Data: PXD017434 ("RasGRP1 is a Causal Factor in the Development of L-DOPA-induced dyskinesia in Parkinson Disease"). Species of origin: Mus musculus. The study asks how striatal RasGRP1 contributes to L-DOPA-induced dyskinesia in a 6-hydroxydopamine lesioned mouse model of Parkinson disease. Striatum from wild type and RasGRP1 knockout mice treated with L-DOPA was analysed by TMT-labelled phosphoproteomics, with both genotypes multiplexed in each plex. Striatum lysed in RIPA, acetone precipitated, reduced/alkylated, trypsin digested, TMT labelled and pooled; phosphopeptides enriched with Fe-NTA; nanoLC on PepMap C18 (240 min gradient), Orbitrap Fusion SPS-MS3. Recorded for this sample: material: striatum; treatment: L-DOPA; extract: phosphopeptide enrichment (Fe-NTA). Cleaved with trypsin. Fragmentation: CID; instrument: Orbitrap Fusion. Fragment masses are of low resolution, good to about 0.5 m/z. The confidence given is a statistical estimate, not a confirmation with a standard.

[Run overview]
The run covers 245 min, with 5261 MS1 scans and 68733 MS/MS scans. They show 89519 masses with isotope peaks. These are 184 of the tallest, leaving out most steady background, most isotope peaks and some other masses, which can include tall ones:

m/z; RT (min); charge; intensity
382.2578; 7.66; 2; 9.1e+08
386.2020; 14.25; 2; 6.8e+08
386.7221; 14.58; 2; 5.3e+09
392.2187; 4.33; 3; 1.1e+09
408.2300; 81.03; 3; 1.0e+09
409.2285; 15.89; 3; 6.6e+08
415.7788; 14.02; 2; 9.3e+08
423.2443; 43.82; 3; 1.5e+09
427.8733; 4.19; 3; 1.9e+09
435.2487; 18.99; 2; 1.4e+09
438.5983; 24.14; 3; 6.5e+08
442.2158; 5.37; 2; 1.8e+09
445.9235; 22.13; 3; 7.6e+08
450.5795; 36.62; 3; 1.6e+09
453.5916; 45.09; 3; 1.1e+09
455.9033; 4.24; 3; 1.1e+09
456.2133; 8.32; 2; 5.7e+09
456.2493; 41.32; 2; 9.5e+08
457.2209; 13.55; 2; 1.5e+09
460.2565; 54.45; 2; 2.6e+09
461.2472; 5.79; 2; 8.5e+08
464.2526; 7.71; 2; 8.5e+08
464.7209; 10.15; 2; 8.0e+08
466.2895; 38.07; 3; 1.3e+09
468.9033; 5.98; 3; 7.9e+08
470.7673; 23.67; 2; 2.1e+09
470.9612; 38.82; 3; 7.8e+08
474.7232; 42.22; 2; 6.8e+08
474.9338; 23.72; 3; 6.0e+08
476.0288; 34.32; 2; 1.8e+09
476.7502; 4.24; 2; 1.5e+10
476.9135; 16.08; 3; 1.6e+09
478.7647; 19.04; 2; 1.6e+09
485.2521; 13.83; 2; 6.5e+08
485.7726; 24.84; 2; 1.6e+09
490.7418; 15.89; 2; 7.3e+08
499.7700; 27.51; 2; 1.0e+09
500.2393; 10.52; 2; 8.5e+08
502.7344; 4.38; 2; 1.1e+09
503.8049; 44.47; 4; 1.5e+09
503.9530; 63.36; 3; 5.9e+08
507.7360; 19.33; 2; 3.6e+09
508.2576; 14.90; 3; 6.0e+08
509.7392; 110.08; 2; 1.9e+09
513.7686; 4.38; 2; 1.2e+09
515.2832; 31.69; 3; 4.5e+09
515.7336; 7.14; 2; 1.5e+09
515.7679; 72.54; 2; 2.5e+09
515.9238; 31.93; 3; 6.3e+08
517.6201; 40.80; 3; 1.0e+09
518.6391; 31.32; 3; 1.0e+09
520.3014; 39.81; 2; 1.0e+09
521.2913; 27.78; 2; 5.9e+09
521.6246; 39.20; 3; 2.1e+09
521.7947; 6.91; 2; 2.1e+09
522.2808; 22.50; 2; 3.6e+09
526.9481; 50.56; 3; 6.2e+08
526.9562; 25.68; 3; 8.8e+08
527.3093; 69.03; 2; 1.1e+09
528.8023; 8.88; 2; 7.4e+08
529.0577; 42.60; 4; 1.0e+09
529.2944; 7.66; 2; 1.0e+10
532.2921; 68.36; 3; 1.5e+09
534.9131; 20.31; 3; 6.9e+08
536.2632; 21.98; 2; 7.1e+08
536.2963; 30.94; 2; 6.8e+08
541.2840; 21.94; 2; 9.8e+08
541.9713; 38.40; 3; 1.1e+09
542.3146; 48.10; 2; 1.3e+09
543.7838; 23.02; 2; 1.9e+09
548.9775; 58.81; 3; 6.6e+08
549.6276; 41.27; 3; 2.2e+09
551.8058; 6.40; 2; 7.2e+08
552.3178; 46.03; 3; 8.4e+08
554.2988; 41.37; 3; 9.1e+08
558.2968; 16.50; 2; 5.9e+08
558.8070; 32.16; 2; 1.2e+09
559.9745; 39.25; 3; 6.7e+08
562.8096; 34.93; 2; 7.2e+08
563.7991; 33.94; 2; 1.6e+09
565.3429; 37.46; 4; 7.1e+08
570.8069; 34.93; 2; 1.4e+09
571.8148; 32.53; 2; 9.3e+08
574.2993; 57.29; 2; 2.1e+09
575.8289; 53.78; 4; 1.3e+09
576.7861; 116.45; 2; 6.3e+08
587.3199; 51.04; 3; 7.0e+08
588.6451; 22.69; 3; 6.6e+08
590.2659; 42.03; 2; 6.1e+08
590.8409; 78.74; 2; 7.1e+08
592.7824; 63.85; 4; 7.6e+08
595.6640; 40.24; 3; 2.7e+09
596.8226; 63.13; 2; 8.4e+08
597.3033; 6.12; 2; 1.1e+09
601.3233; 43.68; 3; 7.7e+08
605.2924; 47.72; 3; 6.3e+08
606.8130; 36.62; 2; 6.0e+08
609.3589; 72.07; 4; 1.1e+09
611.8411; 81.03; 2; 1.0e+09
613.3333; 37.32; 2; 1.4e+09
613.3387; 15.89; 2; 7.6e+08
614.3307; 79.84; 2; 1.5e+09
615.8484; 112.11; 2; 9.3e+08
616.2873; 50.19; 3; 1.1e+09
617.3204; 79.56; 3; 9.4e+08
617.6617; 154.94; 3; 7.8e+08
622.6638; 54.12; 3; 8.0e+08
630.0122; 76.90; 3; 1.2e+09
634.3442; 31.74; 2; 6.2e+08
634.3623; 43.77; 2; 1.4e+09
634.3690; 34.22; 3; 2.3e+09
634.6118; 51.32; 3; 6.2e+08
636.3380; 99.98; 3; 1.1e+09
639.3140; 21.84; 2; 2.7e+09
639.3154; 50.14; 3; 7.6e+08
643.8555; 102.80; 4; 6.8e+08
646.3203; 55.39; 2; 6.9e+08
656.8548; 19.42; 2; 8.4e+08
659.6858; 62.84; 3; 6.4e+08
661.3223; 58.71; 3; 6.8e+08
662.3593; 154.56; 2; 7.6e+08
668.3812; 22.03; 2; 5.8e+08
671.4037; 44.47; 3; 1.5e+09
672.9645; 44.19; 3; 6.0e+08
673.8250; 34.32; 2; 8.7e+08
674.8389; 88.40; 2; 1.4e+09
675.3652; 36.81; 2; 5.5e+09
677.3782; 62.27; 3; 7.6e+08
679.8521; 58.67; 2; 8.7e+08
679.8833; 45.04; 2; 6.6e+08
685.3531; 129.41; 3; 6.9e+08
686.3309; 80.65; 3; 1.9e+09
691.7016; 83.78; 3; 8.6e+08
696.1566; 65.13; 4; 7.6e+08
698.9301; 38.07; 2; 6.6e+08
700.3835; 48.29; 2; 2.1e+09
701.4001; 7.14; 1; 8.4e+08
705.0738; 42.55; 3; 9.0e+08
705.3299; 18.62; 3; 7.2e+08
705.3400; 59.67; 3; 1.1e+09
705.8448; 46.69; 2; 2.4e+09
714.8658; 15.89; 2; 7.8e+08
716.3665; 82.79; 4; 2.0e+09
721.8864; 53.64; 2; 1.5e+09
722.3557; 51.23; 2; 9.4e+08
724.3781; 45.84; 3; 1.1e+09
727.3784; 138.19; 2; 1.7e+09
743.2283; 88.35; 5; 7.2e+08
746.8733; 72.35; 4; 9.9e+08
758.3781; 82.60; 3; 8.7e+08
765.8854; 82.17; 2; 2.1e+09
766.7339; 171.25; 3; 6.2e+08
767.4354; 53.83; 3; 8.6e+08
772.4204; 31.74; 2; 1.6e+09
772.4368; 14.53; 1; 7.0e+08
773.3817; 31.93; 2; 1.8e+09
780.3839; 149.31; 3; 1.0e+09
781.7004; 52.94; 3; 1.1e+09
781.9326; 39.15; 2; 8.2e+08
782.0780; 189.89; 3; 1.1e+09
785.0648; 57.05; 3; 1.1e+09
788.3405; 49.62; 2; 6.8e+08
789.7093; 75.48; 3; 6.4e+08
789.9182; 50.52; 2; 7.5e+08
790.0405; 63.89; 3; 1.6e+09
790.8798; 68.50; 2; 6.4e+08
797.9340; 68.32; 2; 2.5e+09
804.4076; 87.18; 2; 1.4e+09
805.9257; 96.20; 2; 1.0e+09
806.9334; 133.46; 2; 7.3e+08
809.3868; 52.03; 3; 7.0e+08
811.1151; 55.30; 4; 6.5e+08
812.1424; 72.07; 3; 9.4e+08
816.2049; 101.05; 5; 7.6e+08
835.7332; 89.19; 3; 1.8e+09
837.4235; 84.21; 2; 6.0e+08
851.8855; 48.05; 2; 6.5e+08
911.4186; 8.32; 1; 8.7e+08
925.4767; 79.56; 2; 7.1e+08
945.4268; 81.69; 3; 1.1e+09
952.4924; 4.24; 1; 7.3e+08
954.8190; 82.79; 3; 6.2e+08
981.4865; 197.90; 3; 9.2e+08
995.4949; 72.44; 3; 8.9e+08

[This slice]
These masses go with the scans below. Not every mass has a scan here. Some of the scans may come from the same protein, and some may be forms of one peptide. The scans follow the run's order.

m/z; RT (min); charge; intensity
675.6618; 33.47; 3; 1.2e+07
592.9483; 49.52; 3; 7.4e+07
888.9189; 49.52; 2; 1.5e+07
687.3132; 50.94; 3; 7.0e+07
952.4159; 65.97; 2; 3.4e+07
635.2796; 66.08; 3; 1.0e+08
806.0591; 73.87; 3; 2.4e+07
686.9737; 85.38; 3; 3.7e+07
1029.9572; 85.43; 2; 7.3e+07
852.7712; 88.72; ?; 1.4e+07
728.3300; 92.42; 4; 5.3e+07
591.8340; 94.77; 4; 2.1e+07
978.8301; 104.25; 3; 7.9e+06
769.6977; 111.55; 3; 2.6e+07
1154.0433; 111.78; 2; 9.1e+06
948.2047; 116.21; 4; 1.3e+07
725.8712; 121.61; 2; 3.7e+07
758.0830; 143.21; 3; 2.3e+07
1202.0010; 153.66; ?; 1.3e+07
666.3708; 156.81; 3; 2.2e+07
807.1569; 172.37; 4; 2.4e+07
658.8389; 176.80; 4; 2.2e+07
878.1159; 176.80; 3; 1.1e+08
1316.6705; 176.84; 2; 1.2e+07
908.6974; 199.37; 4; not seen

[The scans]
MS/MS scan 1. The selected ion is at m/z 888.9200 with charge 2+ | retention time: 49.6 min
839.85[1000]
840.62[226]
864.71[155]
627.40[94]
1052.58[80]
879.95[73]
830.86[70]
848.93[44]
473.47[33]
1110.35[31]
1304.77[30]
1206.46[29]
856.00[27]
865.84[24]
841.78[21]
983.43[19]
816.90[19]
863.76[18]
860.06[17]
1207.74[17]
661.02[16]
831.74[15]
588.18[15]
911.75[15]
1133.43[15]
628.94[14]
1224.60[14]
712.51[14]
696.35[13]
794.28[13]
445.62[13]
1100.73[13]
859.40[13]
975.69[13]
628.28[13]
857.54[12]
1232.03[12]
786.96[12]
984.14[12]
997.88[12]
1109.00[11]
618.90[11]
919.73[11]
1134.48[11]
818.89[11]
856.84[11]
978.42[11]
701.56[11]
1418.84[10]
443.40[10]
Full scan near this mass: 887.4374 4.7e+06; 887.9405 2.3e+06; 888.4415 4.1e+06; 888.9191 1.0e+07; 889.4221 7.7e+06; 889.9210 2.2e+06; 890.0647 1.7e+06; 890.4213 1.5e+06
Fragment assignments:
- y5, 627.40
- y12, 1304.77
- b3, 473.47
- b10-H3PO4, 1052.58
- precursor-H3PO4++, 839.85
- precursor-H2O++, 879.95
- y5 isotope, 628.28
Proposed peptide: [+229.1629]-GSVPAAAAES[+79.9663]PSMHR (0.90)
Source protein: Protein piccolo (Pclo, Q9QYX7)

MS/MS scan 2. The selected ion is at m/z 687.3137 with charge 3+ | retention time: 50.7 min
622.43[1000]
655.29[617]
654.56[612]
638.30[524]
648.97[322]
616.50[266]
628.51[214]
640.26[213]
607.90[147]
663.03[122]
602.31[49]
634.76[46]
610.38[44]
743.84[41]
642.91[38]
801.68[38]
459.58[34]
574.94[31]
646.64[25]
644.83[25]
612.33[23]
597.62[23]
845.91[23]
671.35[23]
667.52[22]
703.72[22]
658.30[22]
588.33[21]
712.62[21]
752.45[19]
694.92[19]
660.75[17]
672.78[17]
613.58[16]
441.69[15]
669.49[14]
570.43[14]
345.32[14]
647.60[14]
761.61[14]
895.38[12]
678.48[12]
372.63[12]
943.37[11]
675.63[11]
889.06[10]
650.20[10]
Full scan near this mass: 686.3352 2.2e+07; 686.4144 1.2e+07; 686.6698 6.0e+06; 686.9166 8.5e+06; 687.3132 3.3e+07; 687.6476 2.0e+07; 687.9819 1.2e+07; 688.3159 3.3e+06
Fragment assignments:
- b6++, 628.51
- b8++, 743.84
- b9++, 801.68
- y6-H2O, 671.35
- y11-H3PO4++, 644.83
- precursor-H3PO4+++, 654.56
Proposed peptide: [+229.1629]-K[+229.1629]SST[+79.9663]S[+79.9663]FDDDAGRR (0.35) / [+229.1629]-K[+229.1629]SS[+79.9663]TS[+79.9663]FDDDAGRR (0.30) / [+229.1629]-K[+229.1629]SS[+79.9663]T[+79.9663]SFDDDAGRR (0.15) / [+229.1629]-K[+229.1629]S[+79.9663]STS[+79.9663]FDDDAGRR (0.10)
Source protein: Protein piccolo (Pclo, Q9QYX7)

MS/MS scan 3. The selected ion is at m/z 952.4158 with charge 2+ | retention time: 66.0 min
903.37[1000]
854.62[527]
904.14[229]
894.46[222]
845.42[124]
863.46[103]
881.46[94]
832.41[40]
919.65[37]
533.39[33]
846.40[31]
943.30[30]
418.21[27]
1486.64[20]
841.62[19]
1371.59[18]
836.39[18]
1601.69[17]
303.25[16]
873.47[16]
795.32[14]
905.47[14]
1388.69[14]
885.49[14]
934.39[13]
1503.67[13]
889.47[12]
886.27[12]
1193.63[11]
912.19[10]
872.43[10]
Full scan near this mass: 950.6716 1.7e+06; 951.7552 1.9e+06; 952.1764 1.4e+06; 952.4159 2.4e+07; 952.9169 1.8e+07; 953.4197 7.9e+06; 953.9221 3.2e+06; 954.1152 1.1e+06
Fragment assignments:
- y3, 303.25
- y4, 418.21
- y5, 533.39
- b7, 1371.59
- b8, 1486.64
- b9, 1601.69
- b8-H3PO4, 1388.69
- b9-H3PO4, 1503.67
- precursor-H3PO4++, 903.37
- precursor-H2O++, 943.30
Proposed peptide: [+229.1629]-K[+229.1629]S[+79.9663]STS[+79.9663]FDDDAGR (0.30) / [+229.1629]-K[+229.1629]SS[+79.9663]TS[+79.9663]FDDDAGR (0.30) / [+229.1629]-K[+229.1629]S[+79.9663]ST[+79.9663]SFDDDAGR (0.10) / [+229.1629]-K[+229.1629]SS[+79.9663]T[+79.9663]SFDDDAGR (0.10)
Source protein: Protein piccolo (Pclo, Q9QYX7)

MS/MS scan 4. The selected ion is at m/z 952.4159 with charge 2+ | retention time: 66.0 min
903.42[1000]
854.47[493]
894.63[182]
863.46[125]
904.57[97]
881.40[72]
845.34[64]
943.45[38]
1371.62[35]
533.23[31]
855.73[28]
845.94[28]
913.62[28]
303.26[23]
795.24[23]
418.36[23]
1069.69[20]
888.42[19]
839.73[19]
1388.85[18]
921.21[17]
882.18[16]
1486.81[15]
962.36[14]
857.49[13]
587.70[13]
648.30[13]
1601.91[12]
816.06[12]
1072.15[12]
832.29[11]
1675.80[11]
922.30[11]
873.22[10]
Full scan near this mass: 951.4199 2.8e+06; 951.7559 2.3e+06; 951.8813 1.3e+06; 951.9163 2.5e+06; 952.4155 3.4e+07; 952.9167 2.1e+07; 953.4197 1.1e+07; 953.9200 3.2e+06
Fragment assignments:
- y3, 303.26
- y4, 418.36
- y5, 533.23
- y7, 795.24
- b7, 1371.62
- b8-H3PO4, 1388.85
- precursor-H3PO4++, 903.42
- precursor-H2O++, 943.45
Proposed peptide: [+229.1629]-K[+229.1629]S[+79.9663]S[+79.9663]TSFDDDAGR (0.35) / [+229.1629]-K[+229.1629]S[+79.9663]STS[+79.9663]FDDDAGR (0.15) / [+229.1629]-K[+229.1629]SS[+79.9663]TS[+79.9663]FDDDAGR (0.15) / [+229.1629]-K[+229.1629]S[+79.9663]ST[+79.9663]SFDDDAGR (0.10)
Source protein: Protein piccolo (Pclo, Q9QYX7), if the peptide is right

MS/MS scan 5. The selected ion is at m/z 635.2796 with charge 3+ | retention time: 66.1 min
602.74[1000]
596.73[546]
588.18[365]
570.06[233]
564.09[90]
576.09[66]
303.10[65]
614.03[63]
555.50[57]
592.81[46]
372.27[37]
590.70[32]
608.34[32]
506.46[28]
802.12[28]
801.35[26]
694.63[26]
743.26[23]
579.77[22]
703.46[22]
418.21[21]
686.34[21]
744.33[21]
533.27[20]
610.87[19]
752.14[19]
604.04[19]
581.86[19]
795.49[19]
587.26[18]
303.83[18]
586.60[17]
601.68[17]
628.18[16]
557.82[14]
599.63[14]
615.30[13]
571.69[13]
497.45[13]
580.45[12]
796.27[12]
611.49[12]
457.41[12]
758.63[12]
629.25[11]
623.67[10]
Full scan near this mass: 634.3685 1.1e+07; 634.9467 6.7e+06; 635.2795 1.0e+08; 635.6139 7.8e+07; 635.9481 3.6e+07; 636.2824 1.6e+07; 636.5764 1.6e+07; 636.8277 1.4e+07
Fragment assignments:
- y3, 303.10
- y4, 418.21
- b5++, 555.50
- b7++, 686.34
- b9++, 801.35
- b3-H3PO4++, 372.27
- b5-H3PO4++, 506.46
- b6-H3PO4++, 579.77
- precursor-H3PO4+++, 602.74
Proposed peptide: [+229.1629]-K[+229.1629]SS[+79.9663]TS[+79.9663]FDDDAGR (0.40) / [+229.1629]-K[+229.1629]S[+79.9663]STS[+79.9663]FDDDAGR (0.25) / [+229.1629]-K[+229.1629]SS[+79.9663]T[+79.9663]SFDDDAGR (0.15) / [+229.1629]-K[+229.1629]S[+79.9663]ST[+79.9663]SFDDDAGR (0.10)
Source protein: Protein piccolo (Pclo, Q9QYX7)

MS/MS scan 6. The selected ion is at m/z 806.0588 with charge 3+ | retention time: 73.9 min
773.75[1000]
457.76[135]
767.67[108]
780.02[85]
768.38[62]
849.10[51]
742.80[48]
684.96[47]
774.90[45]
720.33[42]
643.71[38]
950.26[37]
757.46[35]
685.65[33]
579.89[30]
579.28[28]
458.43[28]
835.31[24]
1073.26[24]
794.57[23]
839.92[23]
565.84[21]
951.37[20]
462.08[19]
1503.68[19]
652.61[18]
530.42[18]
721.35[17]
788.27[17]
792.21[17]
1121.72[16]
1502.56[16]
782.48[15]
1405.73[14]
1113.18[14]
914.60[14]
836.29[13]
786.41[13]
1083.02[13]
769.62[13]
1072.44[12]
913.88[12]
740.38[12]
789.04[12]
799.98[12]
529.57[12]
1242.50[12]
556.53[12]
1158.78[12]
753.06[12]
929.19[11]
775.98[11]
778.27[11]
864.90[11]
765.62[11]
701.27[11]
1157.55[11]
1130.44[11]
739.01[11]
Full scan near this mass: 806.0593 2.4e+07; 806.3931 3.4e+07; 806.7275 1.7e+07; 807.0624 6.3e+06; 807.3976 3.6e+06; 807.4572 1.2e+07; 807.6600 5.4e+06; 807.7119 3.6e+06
Fragment assignments:
- y6, 720.33
- y7, 835.31
- y8, 950.26
- b4++, 457.76
- b7++, 579.28
- b8++, 643.71
- b11++, 849.10
- b9-H3PO4++, 684.96
- b11-H2O++, 839.92
- precursor-H3PO4+++, 773.75
- y6 isotope, 721.35
- y7 isotope, 836.29
- y8 isotope, 951.37
Proposed peptide: [+229.1629]-K[+229.1629]IVDSGVQT[+79.9663]DDEETADR (0.98)
Source protein: Protein piccolo (Pclo, Q9QYX7)

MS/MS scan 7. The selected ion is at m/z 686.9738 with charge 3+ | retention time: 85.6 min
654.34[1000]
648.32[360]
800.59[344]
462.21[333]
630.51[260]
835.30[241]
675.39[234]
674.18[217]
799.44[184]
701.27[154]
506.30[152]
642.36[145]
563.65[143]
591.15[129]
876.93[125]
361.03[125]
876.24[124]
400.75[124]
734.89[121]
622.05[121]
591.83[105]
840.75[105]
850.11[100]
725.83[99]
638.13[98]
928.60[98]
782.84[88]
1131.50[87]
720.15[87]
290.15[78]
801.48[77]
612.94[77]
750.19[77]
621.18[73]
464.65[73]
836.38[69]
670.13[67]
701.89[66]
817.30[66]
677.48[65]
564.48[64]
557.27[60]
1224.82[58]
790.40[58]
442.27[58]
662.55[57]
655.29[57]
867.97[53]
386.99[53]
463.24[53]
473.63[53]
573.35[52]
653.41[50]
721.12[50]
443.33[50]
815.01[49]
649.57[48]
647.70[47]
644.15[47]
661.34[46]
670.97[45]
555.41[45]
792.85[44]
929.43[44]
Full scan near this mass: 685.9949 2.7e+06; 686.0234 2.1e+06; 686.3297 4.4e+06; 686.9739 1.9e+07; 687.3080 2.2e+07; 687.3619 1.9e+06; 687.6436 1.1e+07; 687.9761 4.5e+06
Compared with scan 6, this peptide measures about 357.26 Da lighter. The peaks in common include scan 6's y6 and y7. Shifted by that mass, divided by the ion's charge: scan 6's b7++ to 400.75 (b6++ here).
Fragment assignments:
- y2, 290.15
- y3, 361.03
- y4, 462.21
- y5, 591.15
- y6, 720.15
- y7, 835.30
- y9, 1131.50
- b2, 442.27
- b3, 557.27
- b4, 644.15
- b5, 701.27
- b6++, 400.75
- b7, 928.60
- b8++, 555.41
- b9++, 612.94
- b11++, 734.89
- b12++, 799.44
- y7-H2O, 817.30
- b8-H3PO4++, 506.30
- b9-H3PO4++, 563.65
- b10-H2O++, 661.34
- b11-H2O++, 725.83
- b12-H3PO4++, 750.19
- b12-H2O++, 790.40
- b13-H2O++, 840.75
- b14-H2O++, 876.24
- y10++ or y11-H3PO4++, 630.51
- precursor-H3PO4+++, 654.34
- y4 isotope, 463.24
- y6 isotope, 721.12
- b7 isotope, 929.43
Proposed peptide: [+229.1629]-IVDSGVQT[+79.9663]DDEETADR (0.99)
Source protein: Protein piccolo (Pclo, Q9QYX7)

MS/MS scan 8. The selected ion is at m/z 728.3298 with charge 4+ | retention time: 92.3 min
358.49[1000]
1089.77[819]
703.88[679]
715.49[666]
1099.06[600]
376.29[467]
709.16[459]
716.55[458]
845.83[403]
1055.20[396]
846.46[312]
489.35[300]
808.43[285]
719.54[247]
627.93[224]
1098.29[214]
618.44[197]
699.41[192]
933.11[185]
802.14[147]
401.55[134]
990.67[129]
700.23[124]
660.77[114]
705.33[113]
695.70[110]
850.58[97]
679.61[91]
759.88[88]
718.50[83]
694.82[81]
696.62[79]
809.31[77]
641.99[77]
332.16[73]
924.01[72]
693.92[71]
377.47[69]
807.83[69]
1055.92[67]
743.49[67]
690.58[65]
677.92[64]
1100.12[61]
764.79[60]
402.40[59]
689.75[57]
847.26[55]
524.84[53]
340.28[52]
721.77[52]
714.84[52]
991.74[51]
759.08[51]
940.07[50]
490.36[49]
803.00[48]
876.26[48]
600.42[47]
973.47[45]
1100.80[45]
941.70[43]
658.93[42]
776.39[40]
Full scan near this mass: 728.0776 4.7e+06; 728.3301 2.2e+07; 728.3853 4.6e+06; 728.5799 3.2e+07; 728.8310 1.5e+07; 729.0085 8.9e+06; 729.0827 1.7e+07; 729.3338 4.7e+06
Fragment assignments:
- y1, 376.29
- y2, 489.35
- y3, 618.44
- y4, 715.49
- b6++, 524.84
- b12++, 933.11
- b13++, 990.67
- b13+++, 660.77
- b14++, 1055.20
- b18+++, 845.83
- y3-H2O, 600.42
- b10-H2O++, 759.88
- b11-H2O++, 850.58
- b13-H3PO4++, 941.70
- b15++ or b16-H3PO4++, 1098.29
- precursor-H3PO4++++, 703.88
- y1 isotope, 377.47
- y2 isotope, 490.36
Proposed peptide: [+229.1629]-RHSWHDEDDET[+79.9663]FDESPELK[+229.1629] (0.65) / [+229.1629]-RHS[+79.9663]WHDEDDETFDESPELK[+229.1629] (0.25) / [+229.1629]-RHSWHDEDDETFDES[+79.9663]PELK[+229.1629] (0.10)
Source protein: Protein piccolo (Pclo, Q9QYX7)

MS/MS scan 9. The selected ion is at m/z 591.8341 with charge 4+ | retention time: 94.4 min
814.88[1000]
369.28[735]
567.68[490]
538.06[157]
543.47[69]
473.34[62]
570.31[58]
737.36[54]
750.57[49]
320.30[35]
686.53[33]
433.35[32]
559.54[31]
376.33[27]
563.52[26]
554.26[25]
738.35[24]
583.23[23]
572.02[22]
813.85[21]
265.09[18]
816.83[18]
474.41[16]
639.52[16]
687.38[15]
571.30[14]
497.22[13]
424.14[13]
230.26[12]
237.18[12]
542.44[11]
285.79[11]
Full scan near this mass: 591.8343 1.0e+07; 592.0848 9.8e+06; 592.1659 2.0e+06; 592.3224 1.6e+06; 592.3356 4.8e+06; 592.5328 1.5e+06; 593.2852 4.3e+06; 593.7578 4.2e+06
Fragment assignments:
- y1, 376.33
- y2, 473.34
- y4, 737.36
- y4++, 369.28
- y5++, 433.35
- b6++, 538.06
- b9++, 686.53
- b10++, 750.57
- b11++, 814.88
- y3-H3PO4, 542.44
- y4-H3PO4++, 320.30
- precursor-H3PO4++++, 567.68
- y2 isotope, 474.41
- y4 isotope, 738.35
Proposed peptide: [+229.1629]-SEGITK[+229.1629]PSLQQPS[+79.9663]PK[+229.1629] (0.99)
Source protein: Protein piccolo (Pclo, Q9QYX7)

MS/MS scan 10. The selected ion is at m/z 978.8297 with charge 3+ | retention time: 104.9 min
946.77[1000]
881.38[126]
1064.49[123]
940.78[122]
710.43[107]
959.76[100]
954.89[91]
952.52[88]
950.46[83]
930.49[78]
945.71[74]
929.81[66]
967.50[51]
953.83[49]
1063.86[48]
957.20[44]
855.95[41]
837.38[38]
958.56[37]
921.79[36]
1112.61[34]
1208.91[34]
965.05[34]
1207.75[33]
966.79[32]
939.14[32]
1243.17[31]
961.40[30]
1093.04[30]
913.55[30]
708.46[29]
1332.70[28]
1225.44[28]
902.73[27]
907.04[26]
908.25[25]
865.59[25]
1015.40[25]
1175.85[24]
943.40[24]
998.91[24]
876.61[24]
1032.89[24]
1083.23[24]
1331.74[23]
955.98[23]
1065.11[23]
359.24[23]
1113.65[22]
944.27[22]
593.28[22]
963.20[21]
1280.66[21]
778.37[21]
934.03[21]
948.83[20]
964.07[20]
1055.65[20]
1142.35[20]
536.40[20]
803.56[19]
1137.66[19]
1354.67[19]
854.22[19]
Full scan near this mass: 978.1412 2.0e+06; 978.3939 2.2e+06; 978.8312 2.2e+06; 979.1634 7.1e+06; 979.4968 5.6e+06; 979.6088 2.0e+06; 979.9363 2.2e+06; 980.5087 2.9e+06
Fragment assignments:
- y8, 1207.75
- y17++, 1064.49
- b1, 359.24
- b16++, 957.20
- b5-H3PO4, 710.43
- b21-H3PO4++, 1331.74
Proposed peptide: [+229.1629]-EQPGS[+79.9663]PHSVSGEILGQEK[+229.1629]PTYR (0.85)
Source protein: Protein piccolo (Pclo, Q9QYX7)

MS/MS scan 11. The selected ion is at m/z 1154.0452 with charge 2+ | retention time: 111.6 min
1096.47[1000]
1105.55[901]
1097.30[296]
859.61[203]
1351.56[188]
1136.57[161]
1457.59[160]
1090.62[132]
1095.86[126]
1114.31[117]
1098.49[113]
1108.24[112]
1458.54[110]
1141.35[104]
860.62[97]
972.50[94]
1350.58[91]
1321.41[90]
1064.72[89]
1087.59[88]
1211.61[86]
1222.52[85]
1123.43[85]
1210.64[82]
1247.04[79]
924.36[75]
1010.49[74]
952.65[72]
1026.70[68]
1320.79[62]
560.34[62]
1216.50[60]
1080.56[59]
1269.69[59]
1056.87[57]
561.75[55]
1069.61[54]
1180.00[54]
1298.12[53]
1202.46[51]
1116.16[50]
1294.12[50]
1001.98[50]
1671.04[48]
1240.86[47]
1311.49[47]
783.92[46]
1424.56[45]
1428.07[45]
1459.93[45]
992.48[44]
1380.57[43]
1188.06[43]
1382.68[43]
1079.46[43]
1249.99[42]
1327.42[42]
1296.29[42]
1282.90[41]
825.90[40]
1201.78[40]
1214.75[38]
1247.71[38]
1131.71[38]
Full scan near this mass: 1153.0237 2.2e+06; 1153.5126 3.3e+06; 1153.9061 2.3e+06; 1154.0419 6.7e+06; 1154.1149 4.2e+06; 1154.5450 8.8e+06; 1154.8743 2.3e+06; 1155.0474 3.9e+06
Fragment assignments:
- y3, 560.34
- y6, 859.61
- y7, 1026.70
- y9, 1210.64
- b7, 1010.49
- y8-NH3, 1096.47
- b7-H2O, 992.48
- b8-H2O, 1079.46
- b8-NH3, 1080.56
- b11-H3PO4, 1350.58
- a8, 1069.61
- precursor-H3PO4++, 1105.55
- y6 isotope, 860.62
- y8-NH3 isotope, 1097.30
Proposed peptide: [+229.1629]-DSFSQESSPSS[+79.9663]PSDLAK[+229.1629] (0.80) / [+229.1629]-DSFSQESSPS[+79.9663]SPSDLAK[+229.1629] (0.05)
Source protein: Protein piccolo (Pclo, Q9QYX7)

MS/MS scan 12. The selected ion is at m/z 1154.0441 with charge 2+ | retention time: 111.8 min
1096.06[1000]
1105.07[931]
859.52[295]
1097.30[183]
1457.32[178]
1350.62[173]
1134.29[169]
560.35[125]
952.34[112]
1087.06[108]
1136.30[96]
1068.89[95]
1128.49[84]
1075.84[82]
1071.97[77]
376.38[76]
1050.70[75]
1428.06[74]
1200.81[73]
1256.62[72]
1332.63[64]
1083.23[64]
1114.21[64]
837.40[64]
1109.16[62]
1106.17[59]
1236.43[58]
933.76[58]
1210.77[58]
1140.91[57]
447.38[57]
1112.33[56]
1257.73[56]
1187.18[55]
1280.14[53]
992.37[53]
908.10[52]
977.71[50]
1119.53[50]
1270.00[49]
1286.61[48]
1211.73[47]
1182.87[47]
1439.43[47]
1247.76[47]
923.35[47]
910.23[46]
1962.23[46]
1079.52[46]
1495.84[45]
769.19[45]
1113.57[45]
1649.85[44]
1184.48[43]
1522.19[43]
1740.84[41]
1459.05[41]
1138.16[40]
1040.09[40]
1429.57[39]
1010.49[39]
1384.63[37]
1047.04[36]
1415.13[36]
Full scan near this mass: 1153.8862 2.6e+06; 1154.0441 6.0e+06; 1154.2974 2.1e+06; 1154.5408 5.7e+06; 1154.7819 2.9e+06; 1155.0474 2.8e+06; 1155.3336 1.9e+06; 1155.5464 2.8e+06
Fragment assignments:
- y1, 376.38
- y2, 447.38
- y3, 560.35
- y6, 859.52
- y9, 1210.77
- y11, 1384.63
- b6, 923.35
- b7, 1010.49
- y11-H3PO4, 1286.61
- b7-H2O, 992.37
- b8-H2O, 1079.52
- b11-H3PO4, 1350.62
- b14-H3PO4, 1649.85
- precursor-H3PO4++, 1105.07
- y9 isotope, 1211.73
Proposed peptide: [+229.1629]-DSFSQESSPSS[+79.9663]PSDLAK[+229.1629] (0.85) / [+229.1629]-DSFSQESSPS[+79.9663]SPSDLAK[+229.1629] (0.15)
Source protein: Protein piccolo (Pclo, Q9QYX7)

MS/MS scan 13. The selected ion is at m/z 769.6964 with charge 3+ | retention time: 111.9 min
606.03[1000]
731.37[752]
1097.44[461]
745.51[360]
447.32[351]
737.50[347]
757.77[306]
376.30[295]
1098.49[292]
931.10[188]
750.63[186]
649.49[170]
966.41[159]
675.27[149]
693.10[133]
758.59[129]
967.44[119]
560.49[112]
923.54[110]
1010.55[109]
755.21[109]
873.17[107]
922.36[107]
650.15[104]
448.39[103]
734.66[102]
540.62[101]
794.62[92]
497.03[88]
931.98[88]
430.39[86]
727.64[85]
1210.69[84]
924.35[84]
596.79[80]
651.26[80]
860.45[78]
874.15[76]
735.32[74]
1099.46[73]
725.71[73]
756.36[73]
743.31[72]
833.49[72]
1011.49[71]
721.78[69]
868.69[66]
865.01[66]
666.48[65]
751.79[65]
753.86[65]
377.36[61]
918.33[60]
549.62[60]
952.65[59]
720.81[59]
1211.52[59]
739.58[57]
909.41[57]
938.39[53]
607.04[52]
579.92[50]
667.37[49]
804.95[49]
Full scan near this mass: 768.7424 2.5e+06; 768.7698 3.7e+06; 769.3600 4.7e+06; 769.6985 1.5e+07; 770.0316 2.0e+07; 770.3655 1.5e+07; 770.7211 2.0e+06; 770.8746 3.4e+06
Same neutral mass as scan 12, at another charge and at about the same time. The peaks in common include that scan's b6, b7, y1, y2, y3 and y9.
Fragment assignments:
- y1, 376.30
- y2, 447.32
- y3, 560.49
- y4, 675.27
- y9, 1210.69
- y9++, 606.03
- y10++, 649.49
- y11++, 693.10
- y12++, 757.77
- y14++, 865.01
- y15++, 938.39
- b4, 666.48
- b6, 923.54
- b7, 1010.55
- b8, 1097.44
- b15++, 931.10
- b16++, 966.41
- y5-NH3, 745.51
- y9-H2O++, 596.79
- y6++ or y2-NH3, 430.39
- precursor-H3PO4+++, 737.50
- y1 isotope, 377.36
- y2 isotope, 448.39
- b7 isotope, 1011.49
- b8 isotope, 1098.49
- y9 isotope, 1211.52
Proposed peptide: [+229.1629]-DSFSQESSPSS[+79.9663]PSDLAK[+229.1629] (0.75) / [+229.1629]-DSFSQESSPSSPS[+79.9663]DLAK[+229.1629] (0.15) / [+229.1629]-DSFSQESSPS[+79.9663]SPSDLAK[+229.1629] (0.10)
Source protein: Protein piccolo (Pclo, Q9QYX7)

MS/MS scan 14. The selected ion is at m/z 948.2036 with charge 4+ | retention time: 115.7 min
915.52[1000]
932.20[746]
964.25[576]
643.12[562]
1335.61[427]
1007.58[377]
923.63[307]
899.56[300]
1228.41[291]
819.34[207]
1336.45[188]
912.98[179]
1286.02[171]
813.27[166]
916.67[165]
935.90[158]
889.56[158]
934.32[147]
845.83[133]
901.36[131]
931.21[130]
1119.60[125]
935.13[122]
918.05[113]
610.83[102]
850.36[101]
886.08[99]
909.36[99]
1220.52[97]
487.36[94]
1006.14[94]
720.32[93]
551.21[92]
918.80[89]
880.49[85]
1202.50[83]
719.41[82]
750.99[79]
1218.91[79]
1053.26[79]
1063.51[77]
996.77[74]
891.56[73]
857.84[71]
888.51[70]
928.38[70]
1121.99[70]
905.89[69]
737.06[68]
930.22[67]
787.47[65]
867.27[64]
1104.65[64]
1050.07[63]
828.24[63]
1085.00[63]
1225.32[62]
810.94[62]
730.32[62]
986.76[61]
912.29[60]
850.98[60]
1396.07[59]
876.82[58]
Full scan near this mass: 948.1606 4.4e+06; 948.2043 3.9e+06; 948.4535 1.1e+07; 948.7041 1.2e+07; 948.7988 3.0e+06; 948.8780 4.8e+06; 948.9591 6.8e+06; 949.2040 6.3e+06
Fragment assignments:
- y13++, 964.25
- y14++, 1007.58
- y16++, 1121.99
- y18++, 1228.41
- y18+++, 819.34
- y19++, 1286.02
- y21+++, 934.32
- b7, 889.56
- b9, 1119.60
- b10, 1220.52
- b11, 1335.61
- b16++, 932.20
- b10-H2O, 1202.50
Proposed peptide: [+229.1629]-GGSLGC[+57.0215]QTETDPDTQSPPYMGATS[+79.9663]PPK[+229.1629]DK[+229.1629] (0.60) / [+229.1629]-GGSLGC[+57.0215]QTETDPDTQSPPY[+79.9663]MGATSPPK[+229.1629]DK[+229.1629] (0.25) / [+229.1629]-GGSLGC[+57.0215]QTETDPDTQSPPYMGAT[+79.9663]SPPK[+229.1629]DK[+229.1629] (0.05)
Source protein: Protein piccolo (Pclo, Q9QYX7)

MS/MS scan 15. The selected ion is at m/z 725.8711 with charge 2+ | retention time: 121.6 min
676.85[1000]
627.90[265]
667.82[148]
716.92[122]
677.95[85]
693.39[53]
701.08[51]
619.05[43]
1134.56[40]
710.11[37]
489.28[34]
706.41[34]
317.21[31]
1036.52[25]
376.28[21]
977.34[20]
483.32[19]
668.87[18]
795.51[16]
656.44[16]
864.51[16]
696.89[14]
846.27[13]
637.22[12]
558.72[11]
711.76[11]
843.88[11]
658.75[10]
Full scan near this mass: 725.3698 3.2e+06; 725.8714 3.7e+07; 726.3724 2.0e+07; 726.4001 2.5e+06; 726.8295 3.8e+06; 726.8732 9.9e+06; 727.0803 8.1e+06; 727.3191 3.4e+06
Fragment assignments:
- y1, 376.28
- y2, 489.28
- y3, 656.44
- y7, 1134.56
- b1, 317.21
- y7-H3PO4, 1036.52
- b3-H3PO4, 483.32
- b6-H3PO4, 864.51
- precursor-H3PO4++, 676.85
- precursor-H2O++, 716.92
Proposed peptide: [+229.1629]-SPS[+79.9663]TIS[+79.9663]LK[+229.1629] (0.80) / [+229.1629]-SPST[+79.9663]IS[+79.9663]LK[+229.1629] (0.15)
Source protein: Protein piccolo (Pclo, Q9QYX7)

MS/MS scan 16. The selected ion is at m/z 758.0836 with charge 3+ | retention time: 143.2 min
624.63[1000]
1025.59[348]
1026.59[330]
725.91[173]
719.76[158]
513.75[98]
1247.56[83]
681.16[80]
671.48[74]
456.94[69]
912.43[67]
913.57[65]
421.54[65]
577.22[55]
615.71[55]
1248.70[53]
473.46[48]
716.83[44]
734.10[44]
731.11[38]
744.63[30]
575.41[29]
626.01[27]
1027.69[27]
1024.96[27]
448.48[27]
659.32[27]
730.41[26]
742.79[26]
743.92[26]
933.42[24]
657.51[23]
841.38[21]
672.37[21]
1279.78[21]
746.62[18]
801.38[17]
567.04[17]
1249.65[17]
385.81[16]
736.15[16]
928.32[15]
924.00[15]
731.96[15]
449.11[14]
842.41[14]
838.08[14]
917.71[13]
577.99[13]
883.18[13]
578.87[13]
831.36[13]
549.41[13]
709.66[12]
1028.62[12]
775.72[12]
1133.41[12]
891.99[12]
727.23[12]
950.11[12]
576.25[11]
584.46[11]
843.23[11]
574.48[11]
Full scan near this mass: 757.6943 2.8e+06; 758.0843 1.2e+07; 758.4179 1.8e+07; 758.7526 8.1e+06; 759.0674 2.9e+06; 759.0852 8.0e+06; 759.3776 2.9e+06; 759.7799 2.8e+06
Fragment assignments:
- y2, 473.46
- y4, 671.48
- y9, 1247.56
- y9++, 624.63
- y10++, 681.16
- b5, 657.51
- b7, 841.38
- b8, 912.43
- b9, 1025.59
- b9++, 513.75
- y9-H3PO4++, 575.41
- precursor-H3PO4+++, 725.91
- y4 isotope, 672.37
- b7 isotope, 842.41
- y9 isotope, 1248.70
Proposed peptide: [+229.1629]-ALGGELAAIPSS[+79.9663]PQPTPK[+229.1629] (0.85) / [+229.1629]-ALGGELAAIPS[+79.9663]SPQPTPK[+229.1629] (0.10)
Source protein: Protein piccolo (Pclo, Q9QYX7)

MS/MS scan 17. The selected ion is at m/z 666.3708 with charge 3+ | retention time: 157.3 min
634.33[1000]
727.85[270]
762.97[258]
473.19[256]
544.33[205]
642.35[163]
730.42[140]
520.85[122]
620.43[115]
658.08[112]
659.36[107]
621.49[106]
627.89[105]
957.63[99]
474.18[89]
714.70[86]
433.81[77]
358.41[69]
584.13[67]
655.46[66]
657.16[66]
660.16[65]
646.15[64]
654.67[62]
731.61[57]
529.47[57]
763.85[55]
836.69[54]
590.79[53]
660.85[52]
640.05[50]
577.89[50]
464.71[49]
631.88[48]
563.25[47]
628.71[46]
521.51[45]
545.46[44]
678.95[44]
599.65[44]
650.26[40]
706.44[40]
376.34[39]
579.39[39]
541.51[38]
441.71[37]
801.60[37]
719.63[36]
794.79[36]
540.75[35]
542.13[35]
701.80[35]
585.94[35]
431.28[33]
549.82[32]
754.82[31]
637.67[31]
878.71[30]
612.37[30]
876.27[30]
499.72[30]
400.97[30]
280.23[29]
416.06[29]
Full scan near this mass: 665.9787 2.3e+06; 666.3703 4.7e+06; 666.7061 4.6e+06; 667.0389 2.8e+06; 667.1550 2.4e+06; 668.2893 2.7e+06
Fragment assignments:
- y1, 376.34
- y2, 473.19
- y3, 544.33
- y4, 659.36
- y5, 730.42
- y8, 957.63
- b6++, 520.85
- b11++, 727.85
- b12++, 762.97
- y4-NH3, 642.35
- y2 isotope, 474.18
- y3 isotope, 545.46
- y5 isotope, 731.61
Proposed peptide: [+229.1629]-RFS[+79.9663]LNLGGIADAPK[+229.1629] (0.99)
Source protein: Protein piccolo (Pclo, Q9QYX7)

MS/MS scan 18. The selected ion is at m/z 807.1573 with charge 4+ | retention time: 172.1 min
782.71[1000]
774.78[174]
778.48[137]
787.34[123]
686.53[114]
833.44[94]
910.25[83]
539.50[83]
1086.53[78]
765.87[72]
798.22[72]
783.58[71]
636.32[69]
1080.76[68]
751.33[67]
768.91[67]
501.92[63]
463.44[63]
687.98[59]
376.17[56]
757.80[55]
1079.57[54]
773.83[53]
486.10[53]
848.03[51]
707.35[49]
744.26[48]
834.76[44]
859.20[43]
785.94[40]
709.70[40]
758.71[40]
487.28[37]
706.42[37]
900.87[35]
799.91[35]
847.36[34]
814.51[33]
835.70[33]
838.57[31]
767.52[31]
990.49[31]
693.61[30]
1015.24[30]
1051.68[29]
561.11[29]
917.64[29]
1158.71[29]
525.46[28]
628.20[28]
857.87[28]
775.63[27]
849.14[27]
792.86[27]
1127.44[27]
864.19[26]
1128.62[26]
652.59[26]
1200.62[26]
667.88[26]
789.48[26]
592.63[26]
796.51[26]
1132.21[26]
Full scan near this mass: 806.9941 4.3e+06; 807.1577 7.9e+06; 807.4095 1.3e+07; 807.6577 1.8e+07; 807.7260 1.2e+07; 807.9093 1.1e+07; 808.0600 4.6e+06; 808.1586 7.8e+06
Fragment assignments:
- y1, 376.17
- y2, 539.50
- y3, 686.53
- y4, 833.44
- y21-H3PO4+++, 910.25
- b13-H3PO4++, 859.20
- b18-H3PO4++, 1079.57
- precursor-H3PO4++++, 782.71
Proposed peptide: [+229.1629]-GIGGMK[+229.1629]PSMS[+79.9663]DTNLAEAGHFFYK[+229.1629] (0.55) / [+229.1629]-GIGGMK[+229.1629]PS[+79.9663]MSDTNLAEAGHFFYK[+229.1629] (0.40)
Source protein: Protein piccolo (Pclo, Q9QYX7)

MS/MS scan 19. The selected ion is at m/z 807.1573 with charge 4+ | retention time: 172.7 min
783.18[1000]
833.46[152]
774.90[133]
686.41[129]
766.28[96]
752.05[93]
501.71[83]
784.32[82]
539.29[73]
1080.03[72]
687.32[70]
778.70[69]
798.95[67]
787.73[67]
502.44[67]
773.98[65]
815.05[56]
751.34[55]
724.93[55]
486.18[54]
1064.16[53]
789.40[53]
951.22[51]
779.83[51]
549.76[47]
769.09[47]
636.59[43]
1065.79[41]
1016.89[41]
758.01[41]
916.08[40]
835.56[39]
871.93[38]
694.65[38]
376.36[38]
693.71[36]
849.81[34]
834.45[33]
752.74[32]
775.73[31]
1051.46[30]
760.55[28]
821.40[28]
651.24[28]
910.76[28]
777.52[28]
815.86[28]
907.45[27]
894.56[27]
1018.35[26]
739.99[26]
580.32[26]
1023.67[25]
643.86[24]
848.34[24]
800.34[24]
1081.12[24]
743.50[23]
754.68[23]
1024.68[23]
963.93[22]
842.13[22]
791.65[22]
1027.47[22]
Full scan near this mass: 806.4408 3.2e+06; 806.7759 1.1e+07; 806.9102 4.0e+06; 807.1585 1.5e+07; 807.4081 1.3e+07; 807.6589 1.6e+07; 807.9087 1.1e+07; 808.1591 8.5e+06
Fragment assignments:
- y1, 376.36
- y2, 539.29
- y3, 686.41
- y4, 833.46
- y6, 1027.47
- b6++, 501.71
- b11-H3PO4++, 751.34
- y3 isotope, 687.32
- y4 isotope, 834.45
Proposed peptide: [+229.1629]-GIGGMK[+229.1629]PSMS[+79.9663]DTNLAEAGHFFYK[+229.1629] (0.50) / [+229.1629]-GIGGMK[+229.1629]PS[+79.9663]MSDTNLAEAGHFFYK[+229.1629] (0.40)
Source protein: Protein piccolo (Pclo, Q9QYX7)

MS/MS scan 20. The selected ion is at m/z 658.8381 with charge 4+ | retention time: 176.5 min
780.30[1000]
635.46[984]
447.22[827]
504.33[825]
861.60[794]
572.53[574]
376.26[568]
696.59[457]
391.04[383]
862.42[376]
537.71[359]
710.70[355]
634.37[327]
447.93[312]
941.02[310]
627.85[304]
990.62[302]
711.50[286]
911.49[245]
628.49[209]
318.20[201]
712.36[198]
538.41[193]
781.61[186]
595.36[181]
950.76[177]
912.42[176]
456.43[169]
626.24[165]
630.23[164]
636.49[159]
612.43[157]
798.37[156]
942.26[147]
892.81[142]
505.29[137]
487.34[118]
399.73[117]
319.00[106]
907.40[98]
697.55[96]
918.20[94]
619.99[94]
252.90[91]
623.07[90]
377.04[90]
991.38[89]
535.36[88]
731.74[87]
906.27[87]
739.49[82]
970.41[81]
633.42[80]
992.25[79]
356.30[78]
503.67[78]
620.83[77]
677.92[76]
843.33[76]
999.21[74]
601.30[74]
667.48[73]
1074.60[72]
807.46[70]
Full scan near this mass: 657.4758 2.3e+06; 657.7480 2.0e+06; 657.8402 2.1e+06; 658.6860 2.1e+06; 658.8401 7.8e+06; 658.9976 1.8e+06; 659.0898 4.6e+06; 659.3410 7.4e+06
Fragment assignments:
- y1, 376.26
- y2, 504.33
- y2++, 252.90
- y3, 635.46
- y3++, 318.20
- y10++, 696.59
- y11++, 780.30
- y12++, 861.60
- y13++, 918.20
- b5++, 356.30
- b6, 798.37
- b7, 911.49
- b8, 1074.60
- y2-NH3, 487.34
- b9-H3PO4++, 572.53
- b15-H2O++, 941.02
- b16-H3PO4++, 950.76
- b16-H2O++, 990.62
- b4 or b9-H2O++, 612.43
- precursor-H3PO4++++, 634.37
- y2 isotope, 505.29
- y3 isotope, 636.49
- b7 isotope, 912.42
Proposed peptide: [+229.1629]-LPTAVSLYS[+79.9663]PTDEQSVMQK[+229.1629] (0.85) / [+229.1629]-LPTAVSLYSPTDEQS[+79.9663]VMQK[+229.1629] (0.10)
Source protein: Protein piccolo (Pclo, Q9QYX7)

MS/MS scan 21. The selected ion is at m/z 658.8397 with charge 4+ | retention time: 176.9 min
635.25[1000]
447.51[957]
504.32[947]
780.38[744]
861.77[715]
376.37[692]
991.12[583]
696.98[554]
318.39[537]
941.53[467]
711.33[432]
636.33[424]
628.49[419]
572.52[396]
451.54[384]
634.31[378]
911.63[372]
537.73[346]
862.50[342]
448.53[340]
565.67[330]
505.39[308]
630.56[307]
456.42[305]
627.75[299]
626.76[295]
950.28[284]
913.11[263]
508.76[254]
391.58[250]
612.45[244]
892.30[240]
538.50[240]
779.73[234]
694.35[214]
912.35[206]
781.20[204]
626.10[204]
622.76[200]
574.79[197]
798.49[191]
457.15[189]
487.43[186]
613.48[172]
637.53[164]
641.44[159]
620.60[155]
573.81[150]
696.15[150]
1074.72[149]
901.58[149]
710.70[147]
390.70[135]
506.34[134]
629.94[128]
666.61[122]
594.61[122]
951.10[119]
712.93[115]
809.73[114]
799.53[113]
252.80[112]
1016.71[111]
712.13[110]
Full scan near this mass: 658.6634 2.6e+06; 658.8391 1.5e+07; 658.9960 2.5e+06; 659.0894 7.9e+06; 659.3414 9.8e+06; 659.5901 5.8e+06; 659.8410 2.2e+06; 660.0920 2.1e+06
Fragment assignments:
- y1, 376.37
- y2, 504.32
- y2++, 252.80
- y3, 635.25
- y3++, 318.39
- y11++, 779.73
- y12++, 861.77
- b4, 612.45
- b6, 798.49
- b7, 911.63
- b8, 1074.72
- b9-H3PO4++, 572.52
- b5 or b11-H2O++, 711.33
- precursor-H3PO4++++, 634.31
- y2 isotope, 505.39
- y3 isotope, 636.33
- b6 isotope, 799.53
Proposed peptide: [+229.1629]-LPTAVSLYS[+79.9663]PTDEQSVMQK[+229.1629] (0.50) / [+229.1629]-LPTAVSLYSPTDEQS[+79.9663]VMQK[+229.1629] (0.45) / [+229.1629]-LPTAVSLYSPT[+79.9663]DEQSVMQK[+229.1629] (0.05)
Source protein: Protein piccolo (Pclo, Q9QYX7)

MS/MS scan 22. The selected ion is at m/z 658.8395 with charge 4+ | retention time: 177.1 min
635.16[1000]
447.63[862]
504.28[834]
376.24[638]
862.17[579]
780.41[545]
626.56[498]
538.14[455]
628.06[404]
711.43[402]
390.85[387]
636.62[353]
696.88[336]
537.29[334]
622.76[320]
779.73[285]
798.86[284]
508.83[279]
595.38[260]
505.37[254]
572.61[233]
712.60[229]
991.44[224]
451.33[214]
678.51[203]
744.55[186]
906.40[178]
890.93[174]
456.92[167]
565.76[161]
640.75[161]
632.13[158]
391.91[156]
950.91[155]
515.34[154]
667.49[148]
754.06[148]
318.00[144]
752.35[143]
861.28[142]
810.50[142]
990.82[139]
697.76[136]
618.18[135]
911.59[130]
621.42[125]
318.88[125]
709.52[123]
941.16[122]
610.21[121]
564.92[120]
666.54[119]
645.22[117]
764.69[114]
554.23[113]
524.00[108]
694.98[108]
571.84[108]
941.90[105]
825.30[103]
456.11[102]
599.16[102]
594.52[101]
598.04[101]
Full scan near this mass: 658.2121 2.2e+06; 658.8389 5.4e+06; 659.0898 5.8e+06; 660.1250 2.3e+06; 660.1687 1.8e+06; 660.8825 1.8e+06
Same precursor as scan 20. Recurring here: that scan's b7, y1, y2, y3 and y12++.
Fragment assignments:
- y1, 376.24
- y2, 504.28
- y3, 635.16
- y11++, 779.73
- y12++, 861.28
- b5, 711.43
- b7, 911.59
- b14++, 906.40
- y2 isotope, 505.37
- b5 isotope, 712.60
Proposed peptide: [+229.1629]-LPTAVSLYS[+79.9663]PTDEQSVMQK[+229.1629] (0.70) / [+229.1629]-LPTAVSLYSPTDEQS[+79.9663]VMQK[+229.1629] (0.15)
Source protein: Protein piccolo (Pclo, Q9QYX7), if the peptide is right

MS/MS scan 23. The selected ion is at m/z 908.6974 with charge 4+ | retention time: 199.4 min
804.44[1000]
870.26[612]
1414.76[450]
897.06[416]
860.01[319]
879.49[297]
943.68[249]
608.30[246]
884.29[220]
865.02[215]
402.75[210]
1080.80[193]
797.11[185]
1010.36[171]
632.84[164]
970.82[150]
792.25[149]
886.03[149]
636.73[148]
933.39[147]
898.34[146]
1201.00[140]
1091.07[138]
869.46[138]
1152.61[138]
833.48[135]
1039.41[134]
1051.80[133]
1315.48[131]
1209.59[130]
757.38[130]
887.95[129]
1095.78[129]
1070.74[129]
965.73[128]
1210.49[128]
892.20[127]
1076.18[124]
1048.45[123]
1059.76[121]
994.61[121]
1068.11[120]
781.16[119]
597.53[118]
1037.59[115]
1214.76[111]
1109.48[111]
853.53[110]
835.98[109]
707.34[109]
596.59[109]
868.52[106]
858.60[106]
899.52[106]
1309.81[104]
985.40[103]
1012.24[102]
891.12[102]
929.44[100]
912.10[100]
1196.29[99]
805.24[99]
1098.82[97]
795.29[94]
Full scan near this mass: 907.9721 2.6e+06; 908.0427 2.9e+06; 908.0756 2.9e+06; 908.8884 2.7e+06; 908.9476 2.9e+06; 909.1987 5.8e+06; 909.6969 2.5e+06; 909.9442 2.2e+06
Fragment assignments:
- y4, 707.34
- y5, 804.44
- y9, 1214.76
- y15++, 886.03
- y16++, 929.44
- b5, 792.25
- b6, 879.49
- b9, 1152.61
- b10, 1315.48
- b15++, 887.95
- b26++, 1414.76
- b7 or b18-H2O++, 994.61
- precursor-H3PO4++++, 884.29
Proposed peptide: [+229.1629]-S[+79.9663]PQGLSDTGYSSDGISGSLGEIPSLIPSDEK[+229.1629] (0.55) / [+229.1629]-SPQGLSDTGY[+79.9663]SSDGISGSLGEIPSLIPSDEK[+229.1629] (0.15) / [+229.1629]-SPQGLS[+79.9663]DTGYSSDGISGSLGEIPSLIPSDEK[+229.1629] (0.10)
Source protein: Protein piccolo (Pclo, Q9QYX7), if the peptide is right

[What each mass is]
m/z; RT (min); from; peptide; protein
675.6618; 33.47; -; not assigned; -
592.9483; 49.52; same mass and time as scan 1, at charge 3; [+229.1629]-GSVPAAAAES[+79.9663]PSMHR; Pclo
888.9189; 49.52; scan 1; [+229.1629]-GSVPAAAAES[+79.9663]PSMHR; Pclo
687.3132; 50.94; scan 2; [+229.1629]-K[+229.1629]SST[+79.9663]S[+79.9663]FDDDAGRR (site uncertain); Pclo
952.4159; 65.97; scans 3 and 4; [+229.1629]-K[+229.1629]S[+79.9663]S[+79.9663]TSFDDDAGR (only a guess); Pclo, if the peptide is right
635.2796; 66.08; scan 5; [+229.1629]-K[+229.1629]SS[+79.9663]TS[+79.9663]FDDDAGR (site uncertain); Pclo
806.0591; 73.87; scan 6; [+229.1629]-K[+229.1629]IVDSGVQT[+79.9663]DDEETADR; Pclo
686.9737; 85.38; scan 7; [+229.1629]-IVDSGVQT[+79.9663]DDEETADR; Pclo
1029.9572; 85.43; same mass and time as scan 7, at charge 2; [+229.1629]-IVDSGVQT[+79.9663]DDEETADR; Pclo
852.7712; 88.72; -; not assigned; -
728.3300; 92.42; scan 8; [+229.1629]-RHSWHDEDDET[+79.9663]FDESPELK[+229.1629] (site uncertain); Pclo
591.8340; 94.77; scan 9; [+229.1629]-SEGITK[+229.1629]PSLQQPS[+79.9663]PK[+229.1629]; Pclo
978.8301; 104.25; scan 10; [+229.1629]-EQPGS[+79.9663]PHSVSGEILGQEK[+229.1629]PTYR; Pclo
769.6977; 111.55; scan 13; [+229.1629]-DSFSQESSPSS[+79.9663]PSDLAK[+229.1629] (site uncertain); Pclo
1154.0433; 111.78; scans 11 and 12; [+229.1629]-DSFSQESSPSS[+79.9663]PSDLAK[+229.1629] (site uncertain); Pclo
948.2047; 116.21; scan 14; [+229.1629]-GGSLGC[+57.0215]QTETDPDTQSPPYMGATS[+79.9663]PPK[+229.1629]DK[+229.1629] (site uncertain); Pclo
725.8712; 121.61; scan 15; [+229.1629]-SPS[+79.9663]TIS[+79.9663]LK[+229.1629] (site uncertain); Pclo
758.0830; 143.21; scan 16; [+229.1629]-ALGGELAAIPSS[+79.9663]PQPTPK[+229.1629] (site uncertain); Pclo
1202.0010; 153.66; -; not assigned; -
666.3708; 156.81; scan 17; [+229.1629]-RFS[+79.9663]LNLGGIADAPK[+229.1629]; Pclo
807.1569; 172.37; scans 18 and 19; [+229.1629]-GIGGMK[+229.1629]PSMS[+79.9663]DTNLAEAGHFFYK[+229.1629] (site uncertain); Pclo
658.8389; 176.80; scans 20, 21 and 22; [+229.1629]-LPTAVSLYS[+79.9663]PTDEQSVMQK[+229.1629] (site uncertain); Pclo
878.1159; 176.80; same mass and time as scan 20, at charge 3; [+229.1629]-LPTAVSLYS[+79.9663]PTDEQSVMQK[+229.1629] (site uncertain); Pclo
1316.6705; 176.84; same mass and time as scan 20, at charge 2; [+229.1629]-LPTAVSLYS[+79.9663]PTDEQSVMQK[+229.1629] (site uncertain); Pclo
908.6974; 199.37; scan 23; [+229.1629]-S[+79.9663]PQGLSDTGYSSDGISGSLGEIPSLIPSDEK[+229.1629] (uncertain); Pclo, if the peptide is right

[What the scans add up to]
- Scans 1, 2, 3, 5, 6, 7, 8, 9, 10, 11, 12, 13, 14, 15, 16, 17, 18, 19, 20 and 21: 15 peptides of Protein piccolo (Pclo, Q9QYX7). These scans cover residues 66-80, 126-133, 200-214, 588-605, 842-855, 1331-1347, 1549-1579, 1821-1839, 2284-2305, 2915-2937, 3368-3384 and 3491-3519 of its 5068 residues. Scans 4, 22 and 23 may belong here too.